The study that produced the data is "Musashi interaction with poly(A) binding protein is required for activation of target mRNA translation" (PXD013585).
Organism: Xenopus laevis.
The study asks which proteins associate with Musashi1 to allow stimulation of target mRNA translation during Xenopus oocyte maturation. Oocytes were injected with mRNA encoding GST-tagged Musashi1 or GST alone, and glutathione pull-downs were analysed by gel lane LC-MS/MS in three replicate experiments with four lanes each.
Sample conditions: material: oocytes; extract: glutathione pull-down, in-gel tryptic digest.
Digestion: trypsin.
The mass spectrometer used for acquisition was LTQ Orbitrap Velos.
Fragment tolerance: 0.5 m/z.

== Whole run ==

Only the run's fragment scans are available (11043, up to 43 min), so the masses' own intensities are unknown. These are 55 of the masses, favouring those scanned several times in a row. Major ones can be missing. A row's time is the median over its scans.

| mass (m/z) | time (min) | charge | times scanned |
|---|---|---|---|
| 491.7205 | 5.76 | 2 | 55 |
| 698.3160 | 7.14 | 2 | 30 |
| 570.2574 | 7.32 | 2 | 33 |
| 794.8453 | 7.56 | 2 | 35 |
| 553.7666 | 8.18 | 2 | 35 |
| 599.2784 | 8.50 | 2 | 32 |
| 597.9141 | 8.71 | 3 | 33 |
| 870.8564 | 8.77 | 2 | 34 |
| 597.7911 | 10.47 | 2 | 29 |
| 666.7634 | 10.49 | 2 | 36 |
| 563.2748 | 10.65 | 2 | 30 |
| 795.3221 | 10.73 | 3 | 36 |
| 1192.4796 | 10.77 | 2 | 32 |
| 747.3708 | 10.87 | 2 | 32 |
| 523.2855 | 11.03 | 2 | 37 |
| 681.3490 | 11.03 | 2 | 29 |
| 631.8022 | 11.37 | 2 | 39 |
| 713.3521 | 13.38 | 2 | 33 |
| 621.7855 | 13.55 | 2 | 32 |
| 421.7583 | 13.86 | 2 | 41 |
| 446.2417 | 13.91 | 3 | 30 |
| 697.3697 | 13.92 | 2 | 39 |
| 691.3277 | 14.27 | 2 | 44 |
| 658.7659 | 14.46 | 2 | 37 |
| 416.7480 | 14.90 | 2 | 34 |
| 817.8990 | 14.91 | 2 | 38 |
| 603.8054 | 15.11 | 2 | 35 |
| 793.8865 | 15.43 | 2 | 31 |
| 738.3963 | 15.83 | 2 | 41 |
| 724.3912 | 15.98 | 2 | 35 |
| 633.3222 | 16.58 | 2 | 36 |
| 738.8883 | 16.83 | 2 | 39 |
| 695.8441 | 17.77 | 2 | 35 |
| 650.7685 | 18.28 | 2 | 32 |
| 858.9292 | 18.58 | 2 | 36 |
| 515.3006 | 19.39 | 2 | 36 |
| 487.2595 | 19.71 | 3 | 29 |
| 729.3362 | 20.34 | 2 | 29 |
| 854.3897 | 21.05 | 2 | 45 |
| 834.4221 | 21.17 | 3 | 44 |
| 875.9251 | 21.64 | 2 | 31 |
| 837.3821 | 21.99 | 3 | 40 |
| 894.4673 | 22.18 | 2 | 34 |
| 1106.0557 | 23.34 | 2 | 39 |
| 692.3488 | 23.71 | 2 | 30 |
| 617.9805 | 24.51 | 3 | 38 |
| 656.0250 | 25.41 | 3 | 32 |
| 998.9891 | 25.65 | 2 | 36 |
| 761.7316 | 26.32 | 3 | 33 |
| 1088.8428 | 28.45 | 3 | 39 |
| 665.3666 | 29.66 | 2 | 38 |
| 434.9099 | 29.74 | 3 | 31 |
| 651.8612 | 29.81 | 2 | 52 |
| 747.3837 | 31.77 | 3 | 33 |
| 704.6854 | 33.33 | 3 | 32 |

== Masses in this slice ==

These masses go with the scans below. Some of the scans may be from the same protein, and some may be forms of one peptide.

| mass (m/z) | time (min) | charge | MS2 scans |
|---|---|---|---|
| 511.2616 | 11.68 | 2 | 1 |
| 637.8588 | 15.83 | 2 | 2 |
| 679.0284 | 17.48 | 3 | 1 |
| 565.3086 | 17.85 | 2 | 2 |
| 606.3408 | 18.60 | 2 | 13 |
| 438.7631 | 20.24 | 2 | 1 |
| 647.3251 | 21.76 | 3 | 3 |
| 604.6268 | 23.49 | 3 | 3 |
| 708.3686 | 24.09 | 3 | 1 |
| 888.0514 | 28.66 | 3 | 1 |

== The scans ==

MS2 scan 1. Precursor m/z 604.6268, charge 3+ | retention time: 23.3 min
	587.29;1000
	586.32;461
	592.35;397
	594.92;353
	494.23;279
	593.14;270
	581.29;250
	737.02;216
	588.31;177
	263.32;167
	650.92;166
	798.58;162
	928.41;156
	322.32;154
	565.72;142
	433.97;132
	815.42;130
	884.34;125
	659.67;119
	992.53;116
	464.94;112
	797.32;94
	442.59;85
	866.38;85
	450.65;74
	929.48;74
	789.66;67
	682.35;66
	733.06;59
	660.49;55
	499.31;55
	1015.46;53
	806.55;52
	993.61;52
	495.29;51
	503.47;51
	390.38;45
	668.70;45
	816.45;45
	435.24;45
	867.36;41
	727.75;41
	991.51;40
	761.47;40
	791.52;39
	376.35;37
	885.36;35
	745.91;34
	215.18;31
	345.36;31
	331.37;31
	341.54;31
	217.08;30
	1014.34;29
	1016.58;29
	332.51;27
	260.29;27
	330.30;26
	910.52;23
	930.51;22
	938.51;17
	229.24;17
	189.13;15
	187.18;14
Annotated peaks:
mz,ion
322.32,y(2)
442.59,y(8)^2
464.94,b(8)^2
494.23,y(4)
495.29,y(4) iso1
565.72,b(10)^2
581.29,y(5)
650.92,b(12)-H2O^2
659.67,b(12)^2
682.35,y(6)
737.02,b(14)-H2O^2
745.91,b(14)^2
791.52,y(14)^2
797.32,y(7)
866.38,y(8)-H2O
884.34,y(8)
885.36,y(8) iso1
910.52,b(8)-H2O
928.41,b(8)
929.48,b(8) iso1
1015.46,b(9)
1016.58,b(9) iso1
Putative IDs:
- TELEKDIVSDTSGDFR [probable]
Protein: Annexin A2-A (anxa2-a, P27006)

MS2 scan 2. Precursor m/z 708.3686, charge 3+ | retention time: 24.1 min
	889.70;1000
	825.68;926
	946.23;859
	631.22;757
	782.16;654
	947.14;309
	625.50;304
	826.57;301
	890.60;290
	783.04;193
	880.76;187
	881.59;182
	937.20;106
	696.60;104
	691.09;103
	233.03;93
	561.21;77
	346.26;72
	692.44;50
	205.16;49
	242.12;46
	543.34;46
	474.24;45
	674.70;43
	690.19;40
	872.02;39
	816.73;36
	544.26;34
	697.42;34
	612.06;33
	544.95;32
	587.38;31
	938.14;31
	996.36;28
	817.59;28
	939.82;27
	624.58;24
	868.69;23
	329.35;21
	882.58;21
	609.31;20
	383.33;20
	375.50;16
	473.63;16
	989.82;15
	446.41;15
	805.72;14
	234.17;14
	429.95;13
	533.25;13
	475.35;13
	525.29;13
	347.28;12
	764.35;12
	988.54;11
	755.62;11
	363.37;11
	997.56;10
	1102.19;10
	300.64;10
Annotated peaks:
mz,ion
329.35,y(3)
631.22,b(5)
696.60,y(7)-NH3 or b(12)-H2O^2
Putative IDs:
- DDIMRLDDTVHVVIATPGR [probable]
Protein: ATP-dependent RNA helicase ddx6 (ddx6, P54824)

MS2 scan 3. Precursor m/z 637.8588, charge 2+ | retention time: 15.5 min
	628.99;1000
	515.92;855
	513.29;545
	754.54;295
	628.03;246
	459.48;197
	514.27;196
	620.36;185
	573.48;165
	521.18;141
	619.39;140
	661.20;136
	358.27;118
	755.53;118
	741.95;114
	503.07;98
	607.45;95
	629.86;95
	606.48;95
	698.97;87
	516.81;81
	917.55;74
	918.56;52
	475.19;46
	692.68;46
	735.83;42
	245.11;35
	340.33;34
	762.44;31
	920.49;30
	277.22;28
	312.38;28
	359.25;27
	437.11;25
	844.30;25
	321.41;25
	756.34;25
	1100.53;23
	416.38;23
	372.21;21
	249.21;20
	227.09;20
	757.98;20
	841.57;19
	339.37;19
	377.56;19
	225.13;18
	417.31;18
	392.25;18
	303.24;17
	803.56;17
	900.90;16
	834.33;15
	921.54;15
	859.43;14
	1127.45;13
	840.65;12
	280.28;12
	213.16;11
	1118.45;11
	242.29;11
Annotated peaks:
mz,ion
227.09,b(2)-H2O
245.11,b(2)
321.41,y(5)^2
358.27,b(3)
359.25,b(3) iso1
416.38,y(3)
459.48,y(7)^2
503.07,b(4)-H2O
513.29,y(4)
514.27,y(4) iso1
515.92,y(8)^2
521.18,b(4)
573.48,y(9)^2
628.99,p-H2O^2
754.54,y(6)
755.53,y(6) iso1
762.44,b(6)
859.43,b(7)
917.55,y(7)
918.56,y(7) iso1
1100.53,b(9)
Putative IDs:
- EDLYIKPIQR [uncertain]
- EDLYLKPIQR [uncertain]
Protein: Elongation factor 2 (eef2.1.L, Q7ZXP8)

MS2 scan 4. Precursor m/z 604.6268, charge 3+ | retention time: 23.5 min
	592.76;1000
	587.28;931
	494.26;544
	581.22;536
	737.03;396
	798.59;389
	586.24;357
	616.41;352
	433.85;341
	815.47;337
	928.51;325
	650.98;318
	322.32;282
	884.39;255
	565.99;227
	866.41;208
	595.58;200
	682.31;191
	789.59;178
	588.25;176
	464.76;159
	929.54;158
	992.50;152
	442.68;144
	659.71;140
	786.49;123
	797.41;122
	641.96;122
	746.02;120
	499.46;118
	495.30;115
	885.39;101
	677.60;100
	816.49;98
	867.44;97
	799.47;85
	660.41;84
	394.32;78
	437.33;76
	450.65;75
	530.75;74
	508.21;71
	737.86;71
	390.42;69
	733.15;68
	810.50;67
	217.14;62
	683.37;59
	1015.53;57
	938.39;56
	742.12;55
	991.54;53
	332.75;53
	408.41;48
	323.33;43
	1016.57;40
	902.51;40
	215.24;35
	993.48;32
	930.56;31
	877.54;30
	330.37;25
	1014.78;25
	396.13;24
Same precursor as scan 1 and at about the same time. Shared peaks include scan 1's b(14)^2, y(2), y(4), y(5), y(6), y(7), y(8) and y(8)^2.
Annotated peaks:
mz,ion
322.32,y(2)
433.85,y(8)-H2O^2
437.33,y(3)
442.68,y(8)^2
464.76,b(8)^2
494.26,y(4)
495.30,y(4) iso1
499.46,b(9)-H2O^2
508.21,b(9)^2
565.99,b(10)^2
581.22,y(5)
616.41,b(11)^2
650.98,b(12)-H2O^2
659.71,b(12)^2
682.31,y(6)
683.37,y(6) iso1
737.03,b(14)-H2O^2
746.02,b(14)^2
797.41,y(7)
810.50,b(15)-H2O^2
866.41,y(8)-H2O
867.44,y(8)-H2O iso1
884.39,y(8)
885.39,y(8) iso1
928.51,b(8)
929.54,b(8) iso1
1015.53,b(9)
1016.57,b(9) iso1
Putative IDs:
- TELEKDIVSDTSGDFR [probable]
Protein: Annexin A2-A (anxa2-a, P27006)

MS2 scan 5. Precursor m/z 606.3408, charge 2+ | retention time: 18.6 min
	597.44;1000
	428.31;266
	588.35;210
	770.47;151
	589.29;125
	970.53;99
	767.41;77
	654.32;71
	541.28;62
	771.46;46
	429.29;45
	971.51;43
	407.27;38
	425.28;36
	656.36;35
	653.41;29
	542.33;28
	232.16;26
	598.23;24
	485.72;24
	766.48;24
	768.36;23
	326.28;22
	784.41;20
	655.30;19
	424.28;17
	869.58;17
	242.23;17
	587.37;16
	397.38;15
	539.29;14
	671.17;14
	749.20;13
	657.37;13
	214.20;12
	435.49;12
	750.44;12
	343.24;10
Annotated peaks:
mz,ion
232.16,y(2)
428.31,b(4)
429.29,b(4) iso1
597.44,p-H2O^2
656.36,y(6)
657.37,y(6) iso1
766.48,y(7)-H2O
767.41,y(7)-NH3
768.36,y(7)-NH3 iso1
784.41,y(7)
Putative IDs:
- TVNLQVPDLGR [favoured]
- TVNLQVDPLGR [outside chance]
Protein: tRNA (adenine(58)-N(1))-methyltransferase catalytic subunit TRMT61A (trmt61a.L, Q8AVK7), if the peptide is right

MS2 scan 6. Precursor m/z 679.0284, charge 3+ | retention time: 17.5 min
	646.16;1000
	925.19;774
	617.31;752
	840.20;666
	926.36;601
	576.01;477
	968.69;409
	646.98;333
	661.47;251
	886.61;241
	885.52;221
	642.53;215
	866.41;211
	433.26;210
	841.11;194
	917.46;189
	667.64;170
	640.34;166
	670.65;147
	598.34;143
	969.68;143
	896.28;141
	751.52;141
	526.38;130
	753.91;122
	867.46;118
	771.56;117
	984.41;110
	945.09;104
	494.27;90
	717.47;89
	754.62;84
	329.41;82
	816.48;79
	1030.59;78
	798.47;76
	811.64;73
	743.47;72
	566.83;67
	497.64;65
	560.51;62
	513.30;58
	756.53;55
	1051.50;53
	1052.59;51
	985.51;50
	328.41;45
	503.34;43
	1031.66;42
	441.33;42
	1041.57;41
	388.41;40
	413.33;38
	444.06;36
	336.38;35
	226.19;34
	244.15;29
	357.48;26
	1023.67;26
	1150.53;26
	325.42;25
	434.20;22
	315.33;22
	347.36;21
Annotated peaks:
mz,ion
226.19,b(3)-H2O
244.15,b(3)
347.36,y(3)
494.27,y(4)
526.38,y(9)^2
576.01,y(10)^2
598.34,y(16)^3
617.31,y(17)^3
640.34,y(11)^2 or b(7)-NH3
646.16,y(18)^3
751.52,y(6)
753.91,y(13)^2
756.53,b(8)
771.56,b(15)^2
811.64,y(14)^2
840.20,y(15)^2
866.41,y(7)
867.46,y(7) iso1
885.52,b(9)
886.61,b(17)-H2O^2
925.19,y(17)^2
945.09,b(18)^2
968.69,y(18)^2
984.41,b(10)
985.51,b(10) iso1
1023.67,b(11)-H2O
1041.57,b(11)
1051.50,y(9)
1150.53,y(10)
Putative IDs:
- VSGLGDKVEVGKDQEFTVK [secure]
Protein: Filamin-A isoform X1 (LOC108699999, A0A8J1LP05)

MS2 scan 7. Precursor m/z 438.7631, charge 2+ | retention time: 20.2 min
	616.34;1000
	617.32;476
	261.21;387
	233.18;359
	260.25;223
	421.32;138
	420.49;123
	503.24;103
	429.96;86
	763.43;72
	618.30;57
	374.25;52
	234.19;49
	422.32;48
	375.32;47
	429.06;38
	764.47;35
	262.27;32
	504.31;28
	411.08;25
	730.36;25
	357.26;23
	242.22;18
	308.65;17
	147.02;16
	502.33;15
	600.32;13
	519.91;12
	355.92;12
Annotated peaks:
mz,ion
147.02,y(1)
233.18,a(2)
242.22,y(2)-H2O
260.25,y(2)
261.21,b(2)
374.25,b(3)
429.96,p-H2O^2
502.33,b(4)
503.24,y(4)
504.31,y(4) iso1
600.32,b(5)-NH3
616.34,y(5)
730.36,b(6)
763.43,y(6)
764.47,y(6) iso1
Putative IDs:
- LFLQDIK [outside chance]
- LFIQDIK [outside chance]
- IFLQDIK [outside chance]
Protein: Ferritin heavy chain, oocyte isoform (Q7SXA6)

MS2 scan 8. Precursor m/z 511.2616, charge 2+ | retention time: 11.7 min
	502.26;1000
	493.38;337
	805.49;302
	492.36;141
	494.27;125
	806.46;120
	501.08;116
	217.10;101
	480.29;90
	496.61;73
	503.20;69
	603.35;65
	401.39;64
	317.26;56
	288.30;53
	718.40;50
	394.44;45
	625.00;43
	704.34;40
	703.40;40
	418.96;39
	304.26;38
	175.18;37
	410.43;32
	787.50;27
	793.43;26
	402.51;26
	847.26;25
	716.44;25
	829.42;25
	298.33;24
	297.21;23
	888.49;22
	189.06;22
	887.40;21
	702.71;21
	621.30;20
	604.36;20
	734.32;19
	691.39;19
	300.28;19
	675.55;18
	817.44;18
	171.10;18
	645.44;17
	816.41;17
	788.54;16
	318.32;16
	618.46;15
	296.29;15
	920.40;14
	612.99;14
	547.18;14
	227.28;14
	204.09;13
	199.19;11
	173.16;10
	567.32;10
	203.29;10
Annotated peaks:
mz,ion
175.18,y(1)
189.06,a(2)
217.10,b(2)
288.30,y(2)
304.26,b(3)
401.39,y(3)
492.36,a(5)
621.30,b(6)
716.44,b(7)-H2O
718.40,y(6)
787.50,y(7)-H2O
805.49,y(7)
806.46,y(7) iso1
829.42,b(8)-H2O
847.26,b(8)
Putative IDs:
- TDSDTTLIR [secure]
Protein: Chaperonin containing TCP1 subunit 6A S homeolog (cct6a.S, Q6GMA6)

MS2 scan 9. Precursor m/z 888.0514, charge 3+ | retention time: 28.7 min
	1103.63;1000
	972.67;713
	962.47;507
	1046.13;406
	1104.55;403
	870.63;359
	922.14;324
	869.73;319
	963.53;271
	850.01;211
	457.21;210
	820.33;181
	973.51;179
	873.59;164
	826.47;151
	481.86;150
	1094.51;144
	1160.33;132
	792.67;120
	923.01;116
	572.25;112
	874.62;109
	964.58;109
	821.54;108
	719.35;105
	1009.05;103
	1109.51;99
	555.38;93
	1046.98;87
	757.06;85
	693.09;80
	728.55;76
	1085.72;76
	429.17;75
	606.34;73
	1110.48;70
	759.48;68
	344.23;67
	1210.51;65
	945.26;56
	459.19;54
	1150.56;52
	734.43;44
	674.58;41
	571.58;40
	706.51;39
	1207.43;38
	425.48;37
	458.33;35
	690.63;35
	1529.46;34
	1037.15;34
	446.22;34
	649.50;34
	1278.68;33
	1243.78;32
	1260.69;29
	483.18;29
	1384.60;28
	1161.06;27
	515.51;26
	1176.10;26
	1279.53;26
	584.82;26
Annotated peaks:
mz,ion
344.23,b(3)
446.22,y(4)
457.21,b(4)
458.33,b(4) iso1
481.86,y(8)^2
555.38,y(9)^2
572.25,b(5)
606.34,y(5)
649.50,y(11)^2
693.09,y(12)^2
719.35,b(6)
728.55,y(13)^2
734.43,y(6)
757.06,y(14)^2
792.67,y(15)^2
820.33,b(7)
850.01,y(16)^2
922.14,y(18)^2
962.47,y(8)
963.53,y(8) iso1
972.67,y(19)^2
1037.15,y(20)-H2O^2
1046.13,y(20)^2
1094.51,y(21)-H2O^2
1103.63,y(21)^2
1109.51,y(9)
1110.48,y(9) iso1
1150.56,b(11)
1160.33,y(22)^2
1207.43,b(12)
1210.51,y(10)
1278.68,b(13)
1384.60,y(12)
Putative IDs:
- [+42.0106]-ADDIDFTSGDAGASSTFPMQC[+57.0215]SALR [secure]
Protein: Eukaryotic translation initiation factor 5A-1 (eif5a.L, Q7ZXG3)

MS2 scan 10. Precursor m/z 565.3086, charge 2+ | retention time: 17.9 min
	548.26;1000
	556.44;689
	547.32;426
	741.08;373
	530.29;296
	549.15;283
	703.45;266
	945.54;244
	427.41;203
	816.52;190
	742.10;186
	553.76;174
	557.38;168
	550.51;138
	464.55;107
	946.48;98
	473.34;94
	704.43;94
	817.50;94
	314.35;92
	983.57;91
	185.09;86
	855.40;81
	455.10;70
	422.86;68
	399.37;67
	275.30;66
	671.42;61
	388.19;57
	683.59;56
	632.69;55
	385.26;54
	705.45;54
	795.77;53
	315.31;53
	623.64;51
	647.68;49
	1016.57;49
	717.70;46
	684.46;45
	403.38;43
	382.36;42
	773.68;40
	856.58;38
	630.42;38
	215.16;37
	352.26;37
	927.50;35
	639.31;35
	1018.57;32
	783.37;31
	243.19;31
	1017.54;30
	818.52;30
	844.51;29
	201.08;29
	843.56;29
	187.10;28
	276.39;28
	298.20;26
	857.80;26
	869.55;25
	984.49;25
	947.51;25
Annotated peaks:
mz,ion
185.09,b(2)
275.30,y(2)
385.26,a(4)
388.19,y(3)
473.34,y(8)^2
556.44,p-H2O^2
671.42,b(6)
855.40,b(8)
856.58,b(8) iso1
927.50,y(8)-H2O
945.54,y(8)
946.48,y(8) iso1
983.57,b(9)
984.49,b(9) iso1
1016.57,y(9)
1017.54,y(9) iso1
Putative IDs:
- LADLEEALQK [secure]
Protein: Keratin, type II cytoskeletal 5-like (krt61.S, A0A8J0UKL1) (or a close relative)

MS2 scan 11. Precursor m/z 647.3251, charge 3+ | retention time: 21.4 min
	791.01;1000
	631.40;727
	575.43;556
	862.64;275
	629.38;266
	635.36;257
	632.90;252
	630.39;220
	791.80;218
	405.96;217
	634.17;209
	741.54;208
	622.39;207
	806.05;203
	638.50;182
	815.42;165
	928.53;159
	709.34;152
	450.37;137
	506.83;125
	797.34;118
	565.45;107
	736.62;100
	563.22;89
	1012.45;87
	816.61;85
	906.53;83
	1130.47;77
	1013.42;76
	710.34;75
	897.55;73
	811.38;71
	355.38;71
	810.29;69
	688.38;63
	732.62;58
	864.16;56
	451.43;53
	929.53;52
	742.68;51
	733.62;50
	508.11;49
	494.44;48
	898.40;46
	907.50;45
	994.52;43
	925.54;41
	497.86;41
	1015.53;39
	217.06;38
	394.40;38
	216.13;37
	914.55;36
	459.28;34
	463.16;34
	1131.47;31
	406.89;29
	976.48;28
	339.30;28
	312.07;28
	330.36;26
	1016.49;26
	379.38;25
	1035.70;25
Relative to scan 1, this peptide measures about 128.09 Da heavier. Recurring here: scan 1's b(8) and b(9). Shifted by that mass: that scan's y(2) to 450.37 (y(3) here), y(4) to 622.39 (y(5) here), y(5) to 709.34 (y(6) here), y(7) to 925.54 (y(8) here), y(8) to 1012.45 (y(9) here).
Annotated peaks:
mz,ion
355.38,y(6)^2
405.96,y(7)^2
450.37,y(3)
451.43,y(3) iso1
463.16,y(8)^2
506.83,y(9)^2
565.45,y(4)
622.39,y(5)
709.34,y(6)
710.34,y(6) iso1
897.55,b(16)^2
925.54,y(8)
928.53,b(8)
929.53,b(8) iso1
994.52,y(9)-H2O
1012.45,y(9)
1015.53,b(9)
1016.49,b(9) iso1
1130.47,b(10)
1131.47,b(10) iso1
Putative IDs:
- TELEKDIVSDTSGDFRK [secure]
Protein: Annexin A2-A (anxa2-a, P27006)

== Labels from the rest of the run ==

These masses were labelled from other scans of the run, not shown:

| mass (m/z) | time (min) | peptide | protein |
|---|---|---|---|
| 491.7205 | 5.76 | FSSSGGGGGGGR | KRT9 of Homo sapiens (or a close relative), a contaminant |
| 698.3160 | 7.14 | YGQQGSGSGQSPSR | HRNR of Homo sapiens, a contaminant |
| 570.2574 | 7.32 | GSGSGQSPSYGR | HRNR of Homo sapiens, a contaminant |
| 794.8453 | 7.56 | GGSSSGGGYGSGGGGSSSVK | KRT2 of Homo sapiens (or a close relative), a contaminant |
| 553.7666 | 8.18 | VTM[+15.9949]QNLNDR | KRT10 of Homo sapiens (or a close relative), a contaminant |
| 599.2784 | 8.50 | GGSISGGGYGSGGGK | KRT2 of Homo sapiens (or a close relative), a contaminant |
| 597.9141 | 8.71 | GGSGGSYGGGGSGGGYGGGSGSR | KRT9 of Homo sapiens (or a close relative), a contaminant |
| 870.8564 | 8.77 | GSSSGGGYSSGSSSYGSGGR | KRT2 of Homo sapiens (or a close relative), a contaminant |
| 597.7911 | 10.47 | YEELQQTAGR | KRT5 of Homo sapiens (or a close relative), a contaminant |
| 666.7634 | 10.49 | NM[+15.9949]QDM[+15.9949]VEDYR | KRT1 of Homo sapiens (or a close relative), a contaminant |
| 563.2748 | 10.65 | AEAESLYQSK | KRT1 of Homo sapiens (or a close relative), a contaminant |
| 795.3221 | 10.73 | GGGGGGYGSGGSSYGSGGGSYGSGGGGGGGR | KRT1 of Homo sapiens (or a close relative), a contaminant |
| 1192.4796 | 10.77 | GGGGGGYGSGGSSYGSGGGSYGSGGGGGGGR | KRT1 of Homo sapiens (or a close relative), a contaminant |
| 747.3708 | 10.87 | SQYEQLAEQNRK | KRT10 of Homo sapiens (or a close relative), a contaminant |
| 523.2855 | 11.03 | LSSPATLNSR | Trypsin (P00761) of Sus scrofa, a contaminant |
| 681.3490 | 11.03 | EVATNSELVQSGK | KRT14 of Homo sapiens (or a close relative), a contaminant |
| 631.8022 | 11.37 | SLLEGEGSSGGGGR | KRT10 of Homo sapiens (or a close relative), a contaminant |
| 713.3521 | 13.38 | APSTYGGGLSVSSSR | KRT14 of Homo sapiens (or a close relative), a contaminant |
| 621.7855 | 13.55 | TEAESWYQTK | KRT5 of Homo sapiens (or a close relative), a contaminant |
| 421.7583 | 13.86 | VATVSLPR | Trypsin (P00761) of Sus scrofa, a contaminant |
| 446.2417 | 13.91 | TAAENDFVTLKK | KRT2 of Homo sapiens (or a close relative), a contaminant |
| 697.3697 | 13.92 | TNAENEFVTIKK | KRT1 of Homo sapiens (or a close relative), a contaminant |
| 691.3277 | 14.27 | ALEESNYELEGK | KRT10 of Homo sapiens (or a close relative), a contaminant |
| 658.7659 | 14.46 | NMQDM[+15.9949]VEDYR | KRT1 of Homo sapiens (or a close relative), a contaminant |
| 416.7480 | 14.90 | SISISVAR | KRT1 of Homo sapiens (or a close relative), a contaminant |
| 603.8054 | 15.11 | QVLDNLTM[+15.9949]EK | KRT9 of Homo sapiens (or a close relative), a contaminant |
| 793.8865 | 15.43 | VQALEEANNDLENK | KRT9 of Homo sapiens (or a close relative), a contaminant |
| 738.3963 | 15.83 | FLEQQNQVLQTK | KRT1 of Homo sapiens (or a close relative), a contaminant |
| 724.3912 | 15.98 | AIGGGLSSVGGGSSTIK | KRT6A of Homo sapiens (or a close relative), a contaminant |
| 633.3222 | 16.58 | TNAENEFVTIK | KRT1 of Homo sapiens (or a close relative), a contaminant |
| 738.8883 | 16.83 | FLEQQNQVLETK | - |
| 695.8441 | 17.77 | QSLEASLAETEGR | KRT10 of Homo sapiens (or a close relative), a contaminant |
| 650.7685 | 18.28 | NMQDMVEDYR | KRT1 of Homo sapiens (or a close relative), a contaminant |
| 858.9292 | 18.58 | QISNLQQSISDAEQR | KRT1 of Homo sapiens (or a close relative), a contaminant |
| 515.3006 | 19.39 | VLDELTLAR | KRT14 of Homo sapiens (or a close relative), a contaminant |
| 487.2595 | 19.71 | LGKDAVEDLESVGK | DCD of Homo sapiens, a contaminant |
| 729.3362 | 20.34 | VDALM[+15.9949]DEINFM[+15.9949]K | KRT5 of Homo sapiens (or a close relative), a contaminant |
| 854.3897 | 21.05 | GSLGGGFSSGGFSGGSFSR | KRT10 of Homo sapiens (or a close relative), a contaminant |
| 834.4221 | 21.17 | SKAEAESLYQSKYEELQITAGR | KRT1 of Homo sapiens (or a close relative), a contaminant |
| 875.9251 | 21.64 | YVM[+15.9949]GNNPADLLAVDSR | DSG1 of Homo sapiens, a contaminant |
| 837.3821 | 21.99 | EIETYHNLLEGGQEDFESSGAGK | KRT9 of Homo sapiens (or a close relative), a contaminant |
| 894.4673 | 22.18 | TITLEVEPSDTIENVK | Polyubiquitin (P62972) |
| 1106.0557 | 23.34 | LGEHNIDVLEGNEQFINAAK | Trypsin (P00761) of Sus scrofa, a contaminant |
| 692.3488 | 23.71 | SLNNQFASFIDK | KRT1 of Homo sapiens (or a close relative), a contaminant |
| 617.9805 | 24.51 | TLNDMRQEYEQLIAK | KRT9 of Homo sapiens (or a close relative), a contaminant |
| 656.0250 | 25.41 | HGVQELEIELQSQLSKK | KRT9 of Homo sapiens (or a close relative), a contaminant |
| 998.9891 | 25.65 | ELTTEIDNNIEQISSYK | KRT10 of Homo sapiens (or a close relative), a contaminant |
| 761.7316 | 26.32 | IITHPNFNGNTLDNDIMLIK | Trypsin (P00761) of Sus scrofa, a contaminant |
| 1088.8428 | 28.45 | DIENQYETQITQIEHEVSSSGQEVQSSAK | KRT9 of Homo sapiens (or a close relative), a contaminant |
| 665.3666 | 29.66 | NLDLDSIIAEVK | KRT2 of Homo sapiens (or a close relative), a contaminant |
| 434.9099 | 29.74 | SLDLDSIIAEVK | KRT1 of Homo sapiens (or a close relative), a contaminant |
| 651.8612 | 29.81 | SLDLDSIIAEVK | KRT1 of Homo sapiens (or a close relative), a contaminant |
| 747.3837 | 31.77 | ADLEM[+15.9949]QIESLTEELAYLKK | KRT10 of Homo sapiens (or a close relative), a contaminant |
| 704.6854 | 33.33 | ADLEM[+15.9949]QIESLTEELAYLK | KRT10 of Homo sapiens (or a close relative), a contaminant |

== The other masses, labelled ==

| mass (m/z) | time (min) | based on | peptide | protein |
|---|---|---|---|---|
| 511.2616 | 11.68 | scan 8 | TDSDTTLIR | cct6a.S |
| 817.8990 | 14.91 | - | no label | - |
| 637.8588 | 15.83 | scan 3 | EDLYIKPIQR (I or L uncertain) | eef2.1.L |
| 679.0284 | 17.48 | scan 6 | VSGLGDKVEVGKDQEFTVK | Filamin-A isoform X1 (A0A8J1LP05) |
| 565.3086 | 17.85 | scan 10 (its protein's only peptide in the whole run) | LADLEEALQK | krt61.S (or a close relative) (rests on one peptide) |
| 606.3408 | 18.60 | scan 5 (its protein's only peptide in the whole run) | TVNLQVPDLGR (uncertain) | trmt61a.L, if the peptide is right (rests on one peptide) |
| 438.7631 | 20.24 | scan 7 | LFLQDIK (I or L uncertain) | Ferritin heavy chain, oocyte isoform (Q7SXA6) |
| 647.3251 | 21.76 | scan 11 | TELEKDIVSDTSGDFRK | anxa2-a |
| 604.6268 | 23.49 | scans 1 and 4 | TELEKDIVSDTSGDFR | anxa2-a |
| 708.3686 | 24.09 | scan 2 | DDIMRLDDTVHVVIATPGR | ddx6 |
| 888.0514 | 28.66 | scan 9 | [+42.0106]-ADDIDFTSGDAGASSTFPMQC[+57.0215]SALR | eif5a.L |

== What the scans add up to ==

- Scans 1, 4 and 11: 2 peptides of Annexin A2-A (anxa2-a, P27006). These scans cover residues 154-170 of its 340 residues.